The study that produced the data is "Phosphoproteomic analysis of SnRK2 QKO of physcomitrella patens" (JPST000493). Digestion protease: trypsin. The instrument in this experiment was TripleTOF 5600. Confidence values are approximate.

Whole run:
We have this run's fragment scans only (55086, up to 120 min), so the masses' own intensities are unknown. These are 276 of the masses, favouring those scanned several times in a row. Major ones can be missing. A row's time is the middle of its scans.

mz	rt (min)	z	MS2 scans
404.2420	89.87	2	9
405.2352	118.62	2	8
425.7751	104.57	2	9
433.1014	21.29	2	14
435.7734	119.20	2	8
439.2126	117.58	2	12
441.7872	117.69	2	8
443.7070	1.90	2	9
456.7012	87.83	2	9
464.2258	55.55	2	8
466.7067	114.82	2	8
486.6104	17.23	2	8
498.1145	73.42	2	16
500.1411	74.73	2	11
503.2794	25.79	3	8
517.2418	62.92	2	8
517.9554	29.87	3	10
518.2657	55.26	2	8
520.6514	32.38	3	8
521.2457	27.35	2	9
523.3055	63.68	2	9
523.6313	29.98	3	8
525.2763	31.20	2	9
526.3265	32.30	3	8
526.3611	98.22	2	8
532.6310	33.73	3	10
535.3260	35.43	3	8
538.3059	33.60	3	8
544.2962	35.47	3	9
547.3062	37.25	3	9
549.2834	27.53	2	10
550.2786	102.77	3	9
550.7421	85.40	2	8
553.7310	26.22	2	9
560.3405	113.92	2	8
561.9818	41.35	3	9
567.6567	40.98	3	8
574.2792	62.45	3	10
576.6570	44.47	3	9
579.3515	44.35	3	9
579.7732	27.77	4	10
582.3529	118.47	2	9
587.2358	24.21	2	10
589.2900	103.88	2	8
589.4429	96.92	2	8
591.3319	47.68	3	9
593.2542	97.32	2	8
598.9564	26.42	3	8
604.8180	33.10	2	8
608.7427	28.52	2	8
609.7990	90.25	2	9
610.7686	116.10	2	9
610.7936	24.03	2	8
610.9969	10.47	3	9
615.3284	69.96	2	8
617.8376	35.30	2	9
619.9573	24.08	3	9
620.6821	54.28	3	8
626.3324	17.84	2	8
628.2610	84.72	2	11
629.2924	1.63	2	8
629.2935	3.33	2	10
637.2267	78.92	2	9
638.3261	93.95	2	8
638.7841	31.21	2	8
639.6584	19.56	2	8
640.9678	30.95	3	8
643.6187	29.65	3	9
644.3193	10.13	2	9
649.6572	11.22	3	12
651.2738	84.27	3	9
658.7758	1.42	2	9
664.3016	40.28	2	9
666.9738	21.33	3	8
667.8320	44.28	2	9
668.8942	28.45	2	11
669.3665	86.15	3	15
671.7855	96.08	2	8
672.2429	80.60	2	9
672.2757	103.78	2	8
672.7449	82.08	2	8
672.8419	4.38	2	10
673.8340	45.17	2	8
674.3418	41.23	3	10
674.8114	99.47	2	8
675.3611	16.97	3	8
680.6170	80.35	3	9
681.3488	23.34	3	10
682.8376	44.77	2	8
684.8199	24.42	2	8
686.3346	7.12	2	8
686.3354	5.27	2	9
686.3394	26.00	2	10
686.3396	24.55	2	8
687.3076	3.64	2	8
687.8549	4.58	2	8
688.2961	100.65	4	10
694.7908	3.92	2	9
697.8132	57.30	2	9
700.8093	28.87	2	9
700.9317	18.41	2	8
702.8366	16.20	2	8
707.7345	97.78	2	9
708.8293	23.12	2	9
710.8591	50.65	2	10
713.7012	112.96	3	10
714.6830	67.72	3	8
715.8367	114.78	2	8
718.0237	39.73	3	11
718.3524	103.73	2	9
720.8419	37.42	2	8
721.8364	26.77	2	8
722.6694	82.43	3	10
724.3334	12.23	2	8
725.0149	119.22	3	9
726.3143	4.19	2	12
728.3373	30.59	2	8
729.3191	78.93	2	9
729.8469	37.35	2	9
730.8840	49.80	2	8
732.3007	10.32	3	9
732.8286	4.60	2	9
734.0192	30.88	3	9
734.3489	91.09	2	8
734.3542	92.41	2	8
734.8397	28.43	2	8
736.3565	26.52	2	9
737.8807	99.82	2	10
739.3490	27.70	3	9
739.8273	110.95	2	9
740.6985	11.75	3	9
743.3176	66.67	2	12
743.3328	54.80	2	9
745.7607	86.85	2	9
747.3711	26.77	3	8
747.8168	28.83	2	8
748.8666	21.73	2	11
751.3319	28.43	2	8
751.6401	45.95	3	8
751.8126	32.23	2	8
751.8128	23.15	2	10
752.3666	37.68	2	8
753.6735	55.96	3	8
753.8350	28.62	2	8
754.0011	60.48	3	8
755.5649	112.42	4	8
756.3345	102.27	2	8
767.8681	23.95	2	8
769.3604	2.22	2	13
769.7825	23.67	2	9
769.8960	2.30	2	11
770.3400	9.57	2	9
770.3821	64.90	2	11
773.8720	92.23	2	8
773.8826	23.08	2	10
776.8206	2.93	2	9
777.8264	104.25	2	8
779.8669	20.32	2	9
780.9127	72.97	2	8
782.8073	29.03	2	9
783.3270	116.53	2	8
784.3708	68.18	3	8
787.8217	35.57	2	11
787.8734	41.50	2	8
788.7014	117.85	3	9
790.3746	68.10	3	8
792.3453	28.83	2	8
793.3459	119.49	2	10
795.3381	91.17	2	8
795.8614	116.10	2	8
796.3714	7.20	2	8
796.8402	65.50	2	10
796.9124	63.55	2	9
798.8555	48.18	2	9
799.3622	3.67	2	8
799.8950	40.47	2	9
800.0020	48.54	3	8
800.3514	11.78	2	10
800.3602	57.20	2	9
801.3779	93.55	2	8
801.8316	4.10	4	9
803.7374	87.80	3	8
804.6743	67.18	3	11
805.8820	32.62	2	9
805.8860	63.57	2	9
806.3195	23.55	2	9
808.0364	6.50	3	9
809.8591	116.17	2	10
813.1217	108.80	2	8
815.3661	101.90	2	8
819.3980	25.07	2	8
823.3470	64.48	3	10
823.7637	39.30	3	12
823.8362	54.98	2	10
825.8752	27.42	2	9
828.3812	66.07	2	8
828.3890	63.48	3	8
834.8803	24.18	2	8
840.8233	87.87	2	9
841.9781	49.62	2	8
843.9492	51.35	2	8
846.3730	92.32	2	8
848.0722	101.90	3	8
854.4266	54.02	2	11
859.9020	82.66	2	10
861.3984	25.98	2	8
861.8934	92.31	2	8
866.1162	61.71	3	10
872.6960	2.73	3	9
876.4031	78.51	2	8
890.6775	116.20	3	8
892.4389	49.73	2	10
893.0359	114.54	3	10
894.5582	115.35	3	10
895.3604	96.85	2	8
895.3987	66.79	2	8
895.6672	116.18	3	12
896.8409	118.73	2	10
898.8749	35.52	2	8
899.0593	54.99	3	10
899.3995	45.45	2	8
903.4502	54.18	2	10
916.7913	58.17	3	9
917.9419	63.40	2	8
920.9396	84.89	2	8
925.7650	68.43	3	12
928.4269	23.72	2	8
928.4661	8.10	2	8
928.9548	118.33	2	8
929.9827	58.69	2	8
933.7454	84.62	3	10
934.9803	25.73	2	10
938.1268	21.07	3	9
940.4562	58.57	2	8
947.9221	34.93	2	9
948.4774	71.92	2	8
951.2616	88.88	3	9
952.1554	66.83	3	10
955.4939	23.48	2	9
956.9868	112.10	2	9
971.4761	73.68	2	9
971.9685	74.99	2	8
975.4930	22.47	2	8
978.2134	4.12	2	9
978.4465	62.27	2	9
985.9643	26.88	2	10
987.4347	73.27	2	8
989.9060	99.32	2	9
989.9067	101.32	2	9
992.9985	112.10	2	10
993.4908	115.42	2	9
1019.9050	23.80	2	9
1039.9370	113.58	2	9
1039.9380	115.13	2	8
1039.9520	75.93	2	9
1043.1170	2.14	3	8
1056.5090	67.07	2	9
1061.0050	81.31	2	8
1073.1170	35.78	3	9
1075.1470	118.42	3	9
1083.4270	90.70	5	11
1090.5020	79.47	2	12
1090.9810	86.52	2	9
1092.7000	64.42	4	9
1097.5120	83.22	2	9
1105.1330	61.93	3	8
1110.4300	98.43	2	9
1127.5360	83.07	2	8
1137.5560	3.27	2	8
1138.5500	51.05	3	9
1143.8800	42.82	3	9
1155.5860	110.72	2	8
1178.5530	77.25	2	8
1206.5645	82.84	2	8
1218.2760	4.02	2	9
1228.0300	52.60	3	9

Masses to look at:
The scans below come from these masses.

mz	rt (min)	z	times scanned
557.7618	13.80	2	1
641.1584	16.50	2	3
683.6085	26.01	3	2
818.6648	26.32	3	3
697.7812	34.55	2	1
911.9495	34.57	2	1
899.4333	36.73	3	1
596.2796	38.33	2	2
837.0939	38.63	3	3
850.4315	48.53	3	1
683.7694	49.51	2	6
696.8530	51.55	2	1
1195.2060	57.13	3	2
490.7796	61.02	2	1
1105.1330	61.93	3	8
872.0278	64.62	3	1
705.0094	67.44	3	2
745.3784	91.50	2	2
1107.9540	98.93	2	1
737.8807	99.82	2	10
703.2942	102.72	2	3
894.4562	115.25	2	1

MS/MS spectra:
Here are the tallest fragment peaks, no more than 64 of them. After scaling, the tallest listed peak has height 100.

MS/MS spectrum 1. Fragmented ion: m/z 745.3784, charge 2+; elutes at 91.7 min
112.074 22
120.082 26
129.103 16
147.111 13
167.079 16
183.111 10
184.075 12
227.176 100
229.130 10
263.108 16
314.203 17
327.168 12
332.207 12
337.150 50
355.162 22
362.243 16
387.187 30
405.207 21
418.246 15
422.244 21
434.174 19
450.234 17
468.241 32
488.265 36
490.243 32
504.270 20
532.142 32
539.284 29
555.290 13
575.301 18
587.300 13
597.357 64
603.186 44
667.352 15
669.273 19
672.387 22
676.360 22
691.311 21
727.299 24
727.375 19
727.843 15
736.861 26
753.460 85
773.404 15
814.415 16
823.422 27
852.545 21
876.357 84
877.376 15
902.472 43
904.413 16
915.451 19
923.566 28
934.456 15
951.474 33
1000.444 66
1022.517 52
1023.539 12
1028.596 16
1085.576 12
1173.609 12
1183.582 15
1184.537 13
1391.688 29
Suggested sequence: (pyro)-QVGSLAQFTAVEEK
Confidence: very strong, 99%
Other contenders: none
Matched peaks: 120.082 = immonium F; 129.103 = y1-18; 147.111 = y1; 183.111 = a2; 327.168 = a4; 337.150 = b4-18; 355.162 = b4; 387.187 = y3-18; 450.234 = b5-18; 468.241 = b5; 504.270 = y4; 539.284 = b6; 575.301 = y5; 667.352 = b7; 676.360 = y6; 736.861 = precursor-17^2; 814.415 = b8; 823.422 = y7; 915.451 = b9; 934.456 = y8-17; 951.474 = y8; 1022.517 = y9; 1085.576 = b11

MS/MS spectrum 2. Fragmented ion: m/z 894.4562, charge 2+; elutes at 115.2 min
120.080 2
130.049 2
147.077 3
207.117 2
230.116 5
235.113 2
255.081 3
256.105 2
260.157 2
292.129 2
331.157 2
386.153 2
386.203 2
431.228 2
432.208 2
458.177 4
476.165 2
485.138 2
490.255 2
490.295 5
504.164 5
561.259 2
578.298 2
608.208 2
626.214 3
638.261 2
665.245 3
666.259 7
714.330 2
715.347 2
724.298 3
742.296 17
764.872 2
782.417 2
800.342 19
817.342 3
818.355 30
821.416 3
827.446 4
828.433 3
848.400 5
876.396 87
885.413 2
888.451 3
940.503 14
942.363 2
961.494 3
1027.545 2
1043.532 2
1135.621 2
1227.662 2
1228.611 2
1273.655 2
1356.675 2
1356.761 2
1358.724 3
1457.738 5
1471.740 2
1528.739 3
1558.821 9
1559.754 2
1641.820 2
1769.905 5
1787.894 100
Suggested sequence: KQEAEQLLSSLEDGLQ
Confidence: strong, 90%
Other contenders: none
Matched peaks: 130.049 = y1-17; 147.077 = y1; 260.157 = y2; 386.203 = b3; 432.208 = y4; 561.259 = y5; 714.330 = b6; 764.872 = b14^2; 821.416 = b15^2; 848.400 = y8; 940.503 = b8; 961.494 = y9; 1027.545 = b9; 1227.662 = b11; 1356.675 = b12; 1471.740 = b13; 1528.739 = b14; 1641.820 = b15; 1787.894 = precursor

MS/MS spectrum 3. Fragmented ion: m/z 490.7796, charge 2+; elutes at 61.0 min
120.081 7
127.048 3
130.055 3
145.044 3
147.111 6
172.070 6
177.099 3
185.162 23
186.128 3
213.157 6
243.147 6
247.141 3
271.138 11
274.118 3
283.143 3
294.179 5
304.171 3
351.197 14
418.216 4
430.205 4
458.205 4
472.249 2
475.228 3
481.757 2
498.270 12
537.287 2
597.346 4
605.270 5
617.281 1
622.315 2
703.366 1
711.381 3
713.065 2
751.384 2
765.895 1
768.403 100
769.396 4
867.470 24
Suggested sequence: IVGNVFGFK
Confidence: very strong, 99%
Other contenders: none
Matched peaks: 120.081 = immonium F; 147.111 = y1; 172.070 = int(GN); 185.162 = a2; 213.157 = b2; 271.138 = int(VGN); 294.179 = y2; 351.197 = y3; 498.270 = y4; 597.346 = y5; 711.381 = y6; 751.384 = y7-17; 768.403 = y7; 867.470 = y8

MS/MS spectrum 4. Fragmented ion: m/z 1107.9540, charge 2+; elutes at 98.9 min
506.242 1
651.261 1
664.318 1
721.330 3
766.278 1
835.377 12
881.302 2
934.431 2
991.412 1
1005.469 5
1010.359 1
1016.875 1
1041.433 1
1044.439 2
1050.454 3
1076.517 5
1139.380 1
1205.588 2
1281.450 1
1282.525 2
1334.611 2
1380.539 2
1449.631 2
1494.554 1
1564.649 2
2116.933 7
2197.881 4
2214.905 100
Suggested sequence: VANGAS(ph)ADDEEAAVNGSATEEK
Confidence: very strong, 99%
Other contenders: none
Matched peaks: 506.242 = y4; 651.261 = b7; 664.318 = y6; 721.330 = y7; 766.278 = b8; 835.377 = y8; 881.302 = b9; 934.431 = y9; 1005.469 = y10; 1010.359 = b10; 1076.517 = y11; 1139.380 = b11; 1205.588 = y12; 1281.450 = b13; 1334.611 = y13; 1380.539 = b14; 1449.631 = y14; 1494.554 = b15; 1564.649 = y15; 2214.905 = precursor

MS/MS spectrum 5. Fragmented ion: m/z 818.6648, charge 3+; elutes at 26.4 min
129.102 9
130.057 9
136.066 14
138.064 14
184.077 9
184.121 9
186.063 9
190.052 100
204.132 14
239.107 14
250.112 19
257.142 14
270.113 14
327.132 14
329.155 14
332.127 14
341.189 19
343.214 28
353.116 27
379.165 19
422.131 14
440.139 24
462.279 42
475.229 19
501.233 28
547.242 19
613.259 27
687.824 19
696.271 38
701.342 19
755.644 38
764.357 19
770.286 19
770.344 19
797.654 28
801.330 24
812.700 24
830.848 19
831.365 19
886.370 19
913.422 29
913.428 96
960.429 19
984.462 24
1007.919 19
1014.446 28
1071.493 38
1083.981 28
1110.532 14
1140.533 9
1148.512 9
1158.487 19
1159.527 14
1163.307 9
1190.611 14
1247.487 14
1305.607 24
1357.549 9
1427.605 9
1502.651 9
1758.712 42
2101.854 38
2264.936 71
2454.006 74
Suggested sequence: (ac)-M(ox)YSQQGTGAS(ph)FSSAPDSIC(cam)HGK
Confidence: moderate, 65%
Other contenders: (ac)-M(ox)YSQQGTGASFS(ph)SAPDSIC(cam)HGK, very weak, 20%; (ac)-M(ox)YSQQGT(ph)GASFSSAPDSIC(cam)HGK, very weak, 10%
The site of the modification is ambiguous.
Matched peaks for the leading candidate: 129.102 = y1-18; 190.052 = b1; 204.132 = y2; 341.189 = y3; 353.116 = b2; 379.165 = int(YSQ); 422.131 = b3-18; 501.233 = y4; 696.271 = b5; 701.342 = y6; 913.422 = y8; 984.462 = y9; 1007.919 = y19^2; 1071.493 = y10; 1083.981 = y21-98^2; 1140.533 = y11-18; 1305.607 = y12; 1502.651 = y15-98; 1758.712 = y17; 2101.854 = y20; 2264.936 = y21

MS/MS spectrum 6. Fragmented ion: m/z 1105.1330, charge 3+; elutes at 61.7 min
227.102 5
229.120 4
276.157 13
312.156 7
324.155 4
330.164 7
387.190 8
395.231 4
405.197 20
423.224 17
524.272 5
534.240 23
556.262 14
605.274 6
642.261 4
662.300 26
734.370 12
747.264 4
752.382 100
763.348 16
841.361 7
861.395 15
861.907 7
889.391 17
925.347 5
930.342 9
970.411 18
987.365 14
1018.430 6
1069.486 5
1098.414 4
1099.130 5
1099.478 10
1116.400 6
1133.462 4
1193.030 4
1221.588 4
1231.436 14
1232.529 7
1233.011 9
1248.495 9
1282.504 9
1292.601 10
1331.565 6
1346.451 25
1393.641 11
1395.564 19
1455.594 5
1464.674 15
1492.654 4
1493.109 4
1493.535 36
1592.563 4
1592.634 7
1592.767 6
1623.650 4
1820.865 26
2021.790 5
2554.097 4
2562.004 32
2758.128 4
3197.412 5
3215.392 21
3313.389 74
Suggested sequence: EVTPEPVPENEATAQEVFDDEGS(ph)TGAEEEK
Confidence: very strong, 98%
Other contenders: none
Matched peaks: 227.102 = int(PE); 229.120 = b2; 276.157 = y2; 312.156 = b3-18; 324.155 = int(PEP); 330.164 = b3; 387.190 = y3-18; 405.197 = y3; 423.224 = int(PEPV); 534.240 = y4; 556.262 = b5; 605.274 = y5; 662.300 = y6; 734.370 = b7-18; 747.264 = y13^2; 752.382 = b7; 763.348 = y7; 889.391 = y9-98; 925.347 = y16^2; 930.342 = y8; 987.365 = y9; 1018.430 = y10-98; 1098.414 = y10-18; 1099.130 = precursor-18^3; 1116.400 = y10; 1133.462 = y11-98; 1231.436 = y11; 1232.529 = y23-98^2; 1248.495 = y12-98; 1292.601 = b12; 1346.451 = y12; 1393.641 = b13; 1395.564 = y13-98; 1464.674 = b14; 1493.535 = y13; 1592.767 = b15; 1623.650 = y15-98; 1820.865 = b17; 2021.790 = y18; 2554.097 = b24-98; 2562.004 = y23; 2758.128 = y25; 3313.389 = precursor

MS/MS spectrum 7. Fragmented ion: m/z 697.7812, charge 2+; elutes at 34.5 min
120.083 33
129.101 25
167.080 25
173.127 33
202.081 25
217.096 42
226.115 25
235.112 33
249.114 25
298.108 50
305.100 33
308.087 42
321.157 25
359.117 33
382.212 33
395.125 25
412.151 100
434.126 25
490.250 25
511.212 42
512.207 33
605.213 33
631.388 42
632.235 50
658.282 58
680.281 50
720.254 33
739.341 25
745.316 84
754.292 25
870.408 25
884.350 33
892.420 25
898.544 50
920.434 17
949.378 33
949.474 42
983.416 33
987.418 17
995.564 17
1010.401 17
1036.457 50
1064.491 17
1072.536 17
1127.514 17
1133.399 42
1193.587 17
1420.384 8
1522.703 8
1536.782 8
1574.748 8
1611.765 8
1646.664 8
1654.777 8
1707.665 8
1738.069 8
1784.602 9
Suggested sequence: DENSGFSFVNC(triox)K
Confidence: moderate, 65%
Other contenders: another sequence or form, very weak, 35%
Matched peaks: 120.083 = immonium F; 298.108 = y2; 359.117 = b3; 395.125 = y3-17; 412.151 = y3; 511.212 = y4; 632.235 = b6-18; 658.282 = y5; 720.254 = b7-17; 745.316 = y6; 884.350 = b8; 983.416 = b9; 1036.457 = y9

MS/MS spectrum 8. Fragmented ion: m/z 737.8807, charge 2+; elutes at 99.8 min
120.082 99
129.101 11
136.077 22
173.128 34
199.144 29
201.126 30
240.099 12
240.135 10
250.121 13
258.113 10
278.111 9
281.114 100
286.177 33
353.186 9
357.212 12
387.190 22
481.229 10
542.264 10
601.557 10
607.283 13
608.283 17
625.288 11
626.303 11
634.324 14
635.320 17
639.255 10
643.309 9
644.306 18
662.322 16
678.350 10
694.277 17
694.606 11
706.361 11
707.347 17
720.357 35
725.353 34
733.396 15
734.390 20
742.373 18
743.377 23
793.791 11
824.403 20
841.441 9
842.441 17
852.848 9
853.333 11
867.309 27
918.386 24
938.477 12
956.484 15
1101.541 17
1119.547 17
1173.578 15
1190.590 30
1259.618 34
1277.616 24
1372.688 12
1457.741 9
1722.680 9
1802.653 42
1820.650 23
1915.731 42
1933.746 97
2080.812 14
Suggested sequence: TLAAEAREDELQK via the M+1 peak
Confidence: very weak, 35%
Other contenders: another sequence or form, moderate, 65%
Matched peaks: 129.101 = y1-18; 286.177 = b3; 357.212 = b4; 678.350 = y12-17^2; 842.441 = b8; 1259.618 = y11; 1372.688 = y12

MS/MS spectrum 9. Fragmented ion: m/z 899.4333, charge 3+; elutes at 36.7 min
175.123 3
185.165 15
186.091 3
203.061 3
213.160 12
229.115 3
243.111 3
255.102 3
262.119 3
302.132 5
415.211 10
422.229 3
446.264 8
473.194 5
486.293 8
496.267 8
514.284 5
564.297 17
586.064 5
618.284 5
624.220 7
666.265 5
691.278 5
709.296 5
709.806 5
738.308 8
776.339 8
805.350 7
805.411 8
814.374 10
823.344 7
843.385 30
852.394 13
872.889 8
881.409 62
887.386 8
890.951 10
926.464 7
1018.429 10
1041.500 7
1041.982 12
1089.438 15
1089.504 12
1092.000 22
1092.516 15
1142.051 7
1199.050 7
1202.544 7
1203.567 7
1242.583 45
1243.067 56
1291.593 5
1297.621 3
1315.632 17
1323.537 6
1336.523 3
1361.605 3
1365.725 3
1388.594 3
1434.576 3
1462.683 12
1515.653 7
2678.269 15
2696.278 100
Suggested sequence: LVSDVTDDELFFLLAHDSDQFNR
Confidence: very strong, 99%
Other contenders: none
Matched peaks: 185.165 = a2; 213.160 = b2; 302.132 = int(VSD); 415.211 = b4; 486.293 = a5; 496.267 = b5-18; 514.284 = b5; 564.297 = y4; 926.464 = y15^2; 1018.429 = y8; 1041.500 = y17^2; 1092.000 = y18^2; 1199.050 = y20^2; 1202.544 = y10; 1242.583 = y21^2; 1297.621 = y11-18; 1315.632 = y11; 1462.683 = y12; 2696.278 = precursor

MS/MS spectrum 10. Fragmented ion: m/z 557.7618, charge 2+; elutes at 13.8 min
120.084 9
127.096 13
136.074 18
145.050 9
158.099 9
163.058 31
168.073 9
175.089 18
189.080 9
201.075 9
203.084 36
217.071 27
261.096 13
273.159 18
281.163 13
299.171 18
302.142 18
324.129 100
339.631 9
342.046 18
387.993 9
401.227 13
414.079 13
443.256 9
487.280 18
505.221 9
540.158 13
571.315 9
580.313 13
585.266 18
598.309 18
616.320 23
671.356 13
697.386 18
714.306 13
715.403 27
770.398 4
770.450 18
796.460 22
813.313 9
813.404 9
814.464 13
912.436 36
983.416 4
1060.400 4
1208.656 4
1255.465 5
Suggested sequence: AMVVEGLTS(ph)K
Confidence: moderate, 75%
Other contenders: AMVVEGLT(ph)SK, very weak, 10%
The site of the modification is ambiguous.
Matched peaks for the leading candidate: 175.089 = a2; 203.084 = b2; 401.227 = b4; 487.280 = y5-98; 585.266 = y5; 616.320 = y6-98; 714.306 = y6; 715.403 = y7-98; 814.464 = y8-98; 912.436 = y8

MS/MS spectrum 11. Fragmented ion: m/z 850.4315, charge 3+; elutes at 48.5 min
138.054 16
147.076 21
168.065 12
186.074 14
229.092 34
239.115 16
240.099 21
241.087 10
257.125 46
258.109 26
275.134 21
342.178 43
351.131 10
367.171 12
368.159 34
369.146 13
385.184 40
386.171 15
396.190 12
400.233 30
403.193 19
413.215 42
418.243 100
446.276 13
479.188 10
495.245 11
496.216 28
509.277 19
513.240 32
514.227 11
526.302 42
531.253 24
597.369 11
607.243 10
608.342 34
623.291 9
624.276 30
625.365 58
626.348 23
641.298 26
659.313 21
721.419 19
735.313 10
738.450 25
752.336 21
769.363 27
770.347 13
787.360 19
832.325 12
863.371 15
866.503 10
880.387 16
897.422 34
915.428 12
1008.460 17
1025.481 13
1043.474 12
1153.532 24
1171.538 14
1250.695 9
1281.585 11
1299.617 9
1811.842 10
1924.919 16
Suggested sequence: NNLALVIQQQQQQQQQQQQQQ
Confidence: very strong, 99%
Other contenders: none
Matched peaks: 147.076 = y1; 229.092 = b2; 257.125 = y2-18; 258.109 = y2-17; 275.134 = y2; 342.178 = b3; 385.184 = y3-18; 386.171 = y3-17; 396.190 = b4-17; 403.193 = y3; 413.215 = b4; 509.277 = b5-17; 513.240 = y4-18; 514.227 = y4-17; 526.302 = b5; 531.253 = y4; 597.369 = a6; 608.342 = b6-17; 625.365 = b6; 659.313 = y5; 721.419 = b7-17; 738.450 = b7; 770.347 = y6-17; 787.360 = y6; 866.503 = b8; 915.428 = y7; 1043.474 = y8; 1171.538 = y9; 1250.695 = b11; 1299.617 = y10; 1811.842 = y14; 1924.919 = y15

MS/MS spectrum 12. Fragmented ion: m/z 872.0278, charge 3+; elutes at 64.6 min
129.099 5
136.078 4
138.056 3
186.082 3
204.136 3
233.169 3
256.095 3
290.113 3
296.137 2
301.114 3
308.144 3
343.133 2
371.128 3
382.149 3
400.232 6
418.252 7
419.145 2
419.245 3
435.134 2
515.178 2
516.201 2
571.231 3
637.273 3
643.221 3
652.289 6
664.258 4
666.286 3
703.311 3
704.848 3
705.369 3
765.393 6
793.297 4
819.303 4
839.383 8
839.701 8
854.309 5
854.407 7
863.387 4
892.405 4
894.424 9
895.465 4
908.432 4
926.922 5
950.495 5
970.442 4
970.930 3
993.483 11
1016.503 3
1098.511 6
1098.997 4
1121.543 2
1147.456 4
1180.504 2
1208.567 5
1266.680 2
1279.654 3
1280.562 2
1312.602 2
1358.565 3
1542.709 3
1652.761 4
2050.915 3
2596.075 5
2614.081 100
Suggested sequence: TGYGS(ph)ESEAEDEASKVELADDFGK
Confidence: weak, 55%
Other contenders: T(ph)GYGSESEAEDEASKVELADDFGK, very weak, 30%; another sequence or form, very weak, 15%
The site of the modification is ambiguous.
Matched peaks for the leading candidate: 136.078 = immonium Y; 204.136 = y2; 652.289 = y6; 664.258 = b7-98; 704.848 = y13^2; 765.393 = y7; 793.297 = b8-98; 839.383 = precursor-98^3; 894.424 = y8; 926.922 = y17^2; 970.442 = y18^2; 993.483 = y9; 1279.654 = y12; 1652.761 = y15; 2050.915 = y19-18; 2614.081 = precursor

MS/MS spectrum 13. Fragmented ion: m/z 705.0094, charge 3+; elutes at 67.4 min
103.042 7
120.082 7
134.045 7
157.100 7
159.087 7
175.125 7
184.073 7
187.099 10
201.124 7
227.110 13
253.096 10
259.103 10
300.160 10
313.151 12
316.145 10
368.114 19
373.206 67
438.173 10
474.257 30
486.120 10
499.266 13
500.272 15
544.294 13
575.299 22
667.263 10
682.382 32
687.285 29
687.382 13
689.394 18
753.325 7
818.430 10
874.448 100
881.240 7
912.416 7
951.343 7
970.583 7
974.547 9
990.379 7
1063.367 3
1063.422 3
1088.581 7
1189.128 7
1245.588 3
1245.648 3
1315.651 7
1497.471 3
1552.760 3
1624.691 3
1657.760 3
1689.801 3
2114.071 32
Suggested sequence: VESS(ph)LALASSNVGEITTPEK via the M+1 peak
Confidence: moderate, 70%
Other contenders: VES(ph)SLALASSNVGEITTPEK via the M+1 peak, very weak, 10%; another sequence or form, very weak, 20%
The site of the modification is ambiguous.
Matched peaks for the leading candidate: 201.124 = a2; 316.145 = b3; 373.206 = y3; 474.257 = y4; 544.294 = y10^2; 575.299 = y5; 667.263 = b6; 682.382 = b7-98; 874.448 = y8; 1315.651 = y13-17

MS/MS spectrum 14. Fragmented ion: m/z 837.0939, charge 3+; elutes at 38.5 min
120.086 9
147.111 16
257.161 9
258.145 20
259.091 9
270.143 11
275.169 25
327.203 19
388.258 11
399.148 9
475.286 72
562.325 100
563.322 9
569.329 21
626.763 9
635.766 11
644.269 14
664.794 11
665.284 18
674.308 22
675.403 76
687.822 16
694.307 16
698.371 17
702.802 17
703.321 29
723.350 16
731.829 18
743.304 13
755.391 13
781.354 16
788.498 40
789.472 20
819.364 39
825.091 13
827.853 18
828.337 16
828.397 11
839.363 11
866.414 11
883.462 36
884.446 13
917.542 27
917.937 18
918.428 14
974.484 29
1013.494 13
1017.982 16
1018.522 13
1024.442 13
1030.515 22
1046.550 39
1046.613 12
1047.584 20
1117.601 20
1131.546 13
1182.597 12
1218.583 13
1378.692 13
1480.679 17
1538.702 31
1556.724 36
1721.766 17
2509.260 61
Suggested sequence: VLNLEEGGAFTSSSAEEILSSLQK
Confidence: very strong, 99%
Other contenders: none
Matched peaks: 147.111 = y1; 257.161 = y2-18; 258.145 = y2-17; 259.091 = int(EE); 275.169 = y2; 327.203 = b3; 388.258 = y3; 475.286 = y4; 562.325 = y5; 569.329 = b5; 675.403 = y6; 698.371 = b6; 755.391 = b7; 788.498 = y7; 866.414 = b9-17; 883.462 = b9; 917.542 = y8; 1013.494 = b10-17; 1030.515 = b10; 1117.601 = y10; 1131.546 = b11; 1218.583 = b12; 1378.692 = y13; 1721.766 = b17; 2509.260 = precursor

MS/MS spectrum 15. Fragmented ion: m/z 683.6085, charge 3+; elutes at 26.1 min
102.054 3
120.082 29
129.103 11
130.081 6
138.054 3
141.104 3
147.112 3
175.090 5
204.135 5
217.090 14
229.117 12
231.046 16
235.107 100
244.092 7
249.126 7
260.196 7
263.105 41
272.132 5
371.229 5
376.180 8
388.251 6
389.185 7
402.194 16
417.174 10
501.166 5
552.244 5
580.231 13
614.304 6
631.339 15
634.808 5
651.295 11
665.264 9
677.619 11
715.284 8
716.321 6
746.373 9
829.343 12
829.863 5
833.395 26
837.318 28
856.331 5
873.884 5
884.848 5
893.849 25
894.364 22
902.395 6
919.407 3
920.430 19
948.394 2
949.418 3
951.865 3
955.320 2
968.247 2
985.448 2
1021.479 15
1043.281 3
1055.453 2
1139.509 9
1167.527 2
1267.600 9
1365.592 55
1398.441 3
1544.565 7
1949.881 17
Suggested sequence: DFLDEC(gsh)TSSDDQQLK
Confidence: strong, 90%
Other contenders: none
Matched peaks: 102.054 = immonium E; 120.082 = immonium F; 129.103 = y1-18; 147.112 = y1; 229.117 = int(LD); 235.107 = a2; 244.092 = int(DQ); 260.196 = y2; 263.105 = b2; 371.229 = y3-17; 376.180 = b3; 388.251 = y3; 614.304 = y5-17; 631.339 = y5; 715.284 = y10^2; 746.373 = y6; 833.395 = y7; 837.318 = y12^2; 884.848 = y13-18^2; 893.849 = y13^2; 920.430 = y8; 1021.479 = y9

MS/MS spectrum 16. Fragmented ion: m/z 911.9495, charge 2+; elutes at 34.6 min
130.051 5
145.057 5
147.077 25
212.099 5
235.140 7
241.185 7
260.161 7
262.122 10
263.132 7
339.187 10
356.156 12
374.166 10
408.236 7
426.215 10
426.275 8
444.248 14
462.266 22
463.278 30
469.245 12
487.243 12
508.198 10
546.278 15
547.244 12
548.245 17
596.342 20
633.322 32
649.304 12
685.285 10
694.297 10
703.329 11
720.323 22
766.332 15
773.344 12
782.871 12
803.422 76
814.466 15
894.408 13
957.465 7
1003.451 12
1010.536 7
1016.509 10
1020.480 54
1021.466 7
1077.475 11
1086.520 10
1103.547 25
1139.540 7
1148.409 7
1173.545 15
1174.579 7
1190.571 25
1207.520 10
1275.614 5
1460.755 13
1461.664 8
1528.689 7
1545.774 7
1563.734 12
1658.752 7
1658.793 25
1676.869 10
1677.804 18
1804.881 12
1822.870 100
Suggested sequence: NFTGQTASNVGLSGQTIQ
Confidence: very strong, 99%
Other contenders: none
Matched peaks: 130.051 = y1-17; 147.077 = y1; 260.161 = y2; 262.122 = b2; 374.166 = int(TASN); 546.278 = y5; 548.245 = b5; 633.322 = y6; 649.304 = b6; 720.323 = b7; 803.422 = y8; 1003.451 = b10-17; 1020.480 = b10; 1077.475 = b11; 1103.547 = y11; 1173.545 = b12-17; 1190.571 = b12; 1460.755 = y15; 1563.734 = b16; 1658.793 = b17-18

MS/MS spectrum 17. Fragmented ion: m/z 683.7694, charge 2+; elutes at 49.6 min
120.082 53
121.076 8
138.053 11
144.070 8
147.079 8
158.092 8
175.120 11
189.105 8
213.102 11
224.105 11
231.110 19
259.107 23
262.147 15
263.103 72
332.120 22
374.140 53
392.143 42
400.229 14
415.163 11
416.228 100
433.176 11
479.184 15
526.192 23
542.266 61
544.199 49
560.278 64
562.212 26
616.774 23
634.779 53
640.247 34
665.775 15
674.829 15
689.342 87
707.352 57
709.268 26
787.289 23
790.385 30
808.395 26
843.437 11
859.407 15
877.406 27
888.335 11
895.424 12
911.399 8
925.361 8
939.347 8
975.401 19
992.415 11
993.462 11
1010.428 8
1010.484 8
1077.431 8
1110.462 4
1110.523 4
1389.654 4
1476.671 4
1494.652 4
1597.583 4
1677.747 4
Suggested sequence: (ac)-SFDSTFGS(ph)PGSR
Confidence: strong, 90%
Other contenders: (ac)-SFDST(ph)FGSPGSR, very weak, 5%
The site of the modification is ambiguous.
Matched peaks for the leading candidate: 120.082 = immonium F; 158.092 = y1-17; 175.120 = y1; 259.107 = b2-18; 262.147 = y2; 263.103 = int(FD); 374.140 = b3-18; 392.143 = b3; 416.228 = y4; 479.184 = b4; 542.266 = y6-98; 562.212 = b5-18; 634.779 = precursor-98^2; 640.247 = y6; 689.342 = y7-98; 790.385 = y8-98; 877.406 = y9-98; 975.401 = y9

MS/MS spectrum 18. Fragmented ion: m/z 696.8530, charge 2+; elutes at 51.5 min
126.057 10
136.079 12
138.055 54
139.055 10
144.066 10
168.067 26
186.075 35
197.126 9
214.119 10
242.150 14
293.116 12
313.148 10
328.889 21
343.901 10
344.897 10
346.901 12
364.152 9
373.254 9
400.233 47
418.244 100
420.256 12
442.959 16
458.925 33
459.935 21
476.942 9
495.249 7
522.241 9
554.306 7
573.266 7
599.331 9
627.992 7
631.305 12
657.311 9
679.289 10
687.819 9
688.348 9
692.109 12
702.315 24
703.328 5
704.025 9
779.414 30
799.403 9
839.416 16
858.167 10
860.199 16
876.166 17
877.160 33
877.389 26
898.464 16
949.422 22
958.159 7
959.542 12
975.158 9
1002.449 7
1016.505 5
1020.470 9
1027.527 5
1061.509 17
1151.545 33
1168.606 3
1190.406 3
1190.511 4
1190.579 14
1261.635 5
Suggested sequence: AAVPSGASTGVYEAL
Confidence: moderate, 70%
Other contenders: another sequence or form, very weak, 30%
Matched peaks: 242.150 = b3; 495.249 = y4; 688.348 = precursor-17^2; 799.403 = b10; 839.416 = y8; 898.464 = b11; 1061.509 = b12; 1151.545 = y12; 1190.579 = b13

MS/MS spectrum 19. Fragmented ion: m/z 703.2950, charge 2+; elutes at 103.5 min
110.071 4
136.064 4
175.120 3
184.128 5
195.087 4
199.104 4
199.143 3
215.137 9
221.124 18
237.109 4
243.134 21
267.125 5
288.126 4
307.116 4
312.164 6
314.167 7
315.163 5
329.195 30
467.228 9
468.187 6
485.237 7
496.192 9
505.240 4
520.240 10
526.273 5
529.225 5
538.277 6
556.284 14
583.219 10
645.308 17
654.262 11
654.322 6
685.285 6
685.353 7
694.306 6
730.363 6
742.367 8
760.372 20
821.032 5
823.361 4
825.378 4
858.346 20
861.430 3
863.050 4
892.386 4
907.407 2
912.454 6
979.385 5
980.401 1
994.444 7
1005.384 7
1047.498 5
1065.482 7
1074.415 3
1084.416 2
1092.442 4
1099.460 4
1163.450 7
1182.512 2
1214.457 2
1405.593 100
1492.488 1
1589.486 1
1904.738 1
Suggested sequence: LEASM(ox)GFASS(ph)PGR
Confidence: very strong, 98%
Other contenders: none
Matched peaks: 175.120 = y1; 215.137 = a2; 243.134 = b2; 312.164 = y3-17; 314.167 = b3; 329.195 = y3; 485.237 = y5-98; 496.192 = y4; 556.284 = y6-98; 583.219 = y5; 654.262 = y6; 760.372 = y8-98; 823.361 = b8; 858.346 = y8; 892.386 = b9-18; 907.407 = y9-98; 994.444 = y10-98; 1005.384 = y9; 1065.482 = y11-98; 1074.415 = y10-18; 1099.460 = y11-64; 1163.450 = y11

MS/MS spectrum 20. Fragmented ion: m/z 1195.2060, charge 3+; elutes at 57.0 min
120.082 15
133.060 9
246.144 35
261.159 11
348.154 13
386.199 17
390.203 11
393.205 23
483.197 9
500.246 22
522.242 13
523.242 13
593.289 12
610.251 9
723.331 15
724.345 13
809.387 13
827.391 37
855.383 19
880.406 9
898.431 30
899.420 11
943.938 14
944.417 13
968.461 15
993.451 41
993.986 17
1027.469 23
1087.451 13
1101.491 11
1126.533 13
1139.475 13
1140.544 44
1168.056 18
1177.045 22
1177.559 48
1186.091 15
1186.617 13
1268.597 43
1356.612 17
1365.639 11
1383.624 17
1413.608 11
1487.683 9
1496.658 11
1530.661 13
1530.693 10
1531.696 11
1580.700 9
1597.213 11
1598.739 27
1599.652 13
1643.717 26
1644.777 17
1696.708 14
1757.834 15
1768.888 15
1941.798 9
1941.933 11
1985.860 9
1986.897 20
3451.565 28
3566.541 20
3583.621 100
Suggested sequence: SLGQNPTEAELQDM(ox)INEVDADGNGTIDFAEFLN
Confidence: very strong, 99%
Other contenders: none
Matched peaks: 120.082 = immonium F; 133.060 = y1; 246.144 = y2; 261.159 = int(FL); 348.154 = int(FAE); 386.199 = b4; 393.205 = y3; 500.246 = b5; 522.242 = y4; 593.289 = y5; 723.331 = y6-17; 809.387 = b8-18; 827.391 = b8; 855.383 = y7; 880.406 = b9-18; 898.431 = b9; 968.461 = y8; 1027.469 = b10; 1126.533 = y10; 1140.544 = b11; 1268.597 = b12; 1365.639 = b13-18; 1383.624 = b13; 1530.661 = b14; 1580.700 = y15-18; 1643.717 = b15; 1757.834 = b16; 1985.860 = b18; 3451.565 = b32

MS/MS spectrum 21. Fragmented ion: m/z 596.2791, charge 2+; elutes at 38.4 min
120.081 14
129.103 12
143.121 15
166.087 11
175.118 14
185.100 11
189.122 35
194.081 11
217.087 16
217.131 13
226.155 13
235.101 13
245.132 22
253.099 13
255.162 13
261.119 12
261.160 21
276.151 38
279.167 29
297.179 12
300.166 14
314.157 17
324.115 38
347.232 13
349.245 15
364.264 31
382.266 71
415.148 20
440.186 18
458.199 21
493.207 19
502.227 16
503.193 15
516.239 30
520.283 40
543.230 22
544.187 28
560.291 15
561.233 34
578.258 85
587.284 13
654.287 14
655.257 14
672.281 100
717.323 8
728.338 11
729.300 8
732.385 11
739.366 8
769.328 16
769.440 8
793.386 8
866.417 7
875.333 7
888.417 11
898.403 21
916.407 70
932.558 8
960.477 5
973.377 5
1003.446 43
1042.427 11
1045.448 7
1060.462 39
Suggested sequence: KPSDDEPFSGL
Confidence: very strong, 99%
Other contenders: none
Matched peaks: 120.081 = immonium F; 189.122 = y2; 226.155 = b2; 276.151 = y3; 415.148 = int(PSDD); 493.207 = b9-18^2; 502.227 = b9^2; 520.283 = y5; 544.187 = int(PSDDE); 587.284 = precursor-18^2; 655.257 = b6-17; 672.281 = b6; 769.328 = b7; 898.403 = b8-18; 916.407 = b8; 1003.446 = b9; 1042.427 = b10-18; 1045.448 = y10-18; 1060.462 = b10

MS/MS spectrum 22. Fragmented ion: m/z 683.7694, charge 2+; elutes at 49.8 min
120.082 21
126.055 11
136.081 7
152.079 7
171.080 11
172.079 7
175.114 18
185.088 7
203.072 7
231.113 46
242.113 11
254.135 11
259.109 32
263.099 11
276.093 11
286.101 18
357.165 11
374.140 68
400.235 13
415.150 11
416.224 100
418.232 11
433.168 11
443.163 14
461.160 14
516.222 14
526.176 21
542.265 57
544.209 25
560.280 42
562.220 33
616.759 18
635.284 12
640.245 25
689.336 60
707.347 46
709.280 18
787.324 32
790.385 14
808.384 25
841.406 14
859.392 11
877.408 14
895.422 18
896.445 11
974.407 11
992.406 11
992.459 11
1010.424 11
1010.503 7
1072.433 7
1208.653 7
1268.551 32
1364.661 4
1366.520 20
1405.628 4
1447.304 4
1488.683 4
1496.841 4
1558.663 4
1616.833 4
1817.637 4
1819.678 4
Suggested sequence: (ac)-S(ph)FDSTFGSPGSR
Confidence: strong, 85%
Other contenders: (ac)-SFDSTFGS(ph)PGSR, very weak, 10%
The site of the modification is ambiguous.
Matched peaks for the leading candidate: 120.082 = immonium F; 242.113 = int(GSP); 259.109 = b2-98; 263.099 = int(FD); 374.140 = b3-98; 416.224 = y4; 461.160 = b4-98; 542.265 = y6-18; 560.280 = y6; 562.220 = b5-98; 689.336 = y7-18; 707.347 = y7; 709.280 = b6-98; 790.385 = y8-18; 808.384 = y8; 877.408 = y9-18; 895.422 = y9; 992.459 = y10-18; 1366.520 = precursor

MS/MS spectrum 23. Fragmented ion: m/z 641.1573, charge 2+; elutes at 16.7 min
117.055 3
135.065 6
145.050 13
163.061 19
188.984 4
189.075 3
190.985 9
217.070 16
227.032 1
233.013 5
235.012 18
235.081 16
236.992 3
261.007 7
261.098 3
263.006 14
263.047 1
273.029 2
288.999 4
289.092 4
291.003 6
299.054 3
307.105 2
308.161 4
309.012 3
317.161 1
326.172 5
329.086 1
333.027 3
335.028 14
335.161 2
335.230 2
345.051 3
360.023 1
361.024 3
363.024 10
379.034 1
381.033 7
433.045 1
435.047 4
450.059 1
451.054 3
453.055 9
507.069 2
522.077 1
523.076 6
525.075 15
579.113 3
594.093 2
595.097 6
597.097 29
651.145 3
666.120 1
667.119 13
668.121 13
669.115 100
Suggested sequence: none found

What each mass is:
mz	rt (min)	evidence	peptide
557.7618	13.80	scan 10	AMVVEGLTS(ph)K (site uncertain)
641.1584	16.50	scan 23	unknown
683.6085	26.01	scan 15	DFLDEC(gsh)TSSDDQQLK
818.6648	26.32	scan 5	(ac)-M(ox)YSQQGTGAS(ph)FSSAPDSIC(cam)HGK (site uncertain)
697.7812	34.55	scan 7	DENSGFSFVNC(triox)K (uncertain)
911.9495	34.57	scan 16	NFTGQTASNVGLSGQTIQ
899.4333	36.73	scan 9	LVSDVTDDELFFLLAHDSDQFNR
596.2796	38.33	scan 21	KPSDDEPFSGL
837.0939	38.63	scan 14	VLNLEEGGAFTSSSAEEILSSLQK
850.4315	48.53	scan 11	NNLALVIQQQQQQQQQQQQQQ
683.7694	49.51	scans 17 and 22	(ac)-SFDSTFGS(ph)PGSR (site uncertain)
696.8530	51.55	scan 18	AAVPSGASTGVYEAL (uncertain)
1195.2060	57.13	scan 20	SLGQNPTEAELQDM(ox)INEVDADGNGTIDFAEFLN
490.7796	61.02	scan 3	IVGNVFGFK
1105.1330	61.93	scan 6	EVTPEPVPENEATAQEVFDDEGS(ph)TGAEEEK
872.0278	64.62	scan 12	TGYGS(ph)ESEAEDEASKVELADDFGK (site uncertain)
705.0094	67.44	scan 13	VESS(ph)LALASSNVGEITTPEK via the M+1 peak (site uncertain)
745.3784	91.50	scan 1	(pyro)-QVGSLAQFTAVEEK
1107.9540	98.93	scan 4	VANGAS(ph)ADDEEAAVNGSATEEK
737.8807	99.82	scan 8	TLAAEAREDELQK via the M+1 peak (only a guess)
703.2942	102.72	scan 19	LEASM(ox)GFASS(ph)PGR
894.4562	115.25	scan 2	KQEAEQLLSSLEDGLQ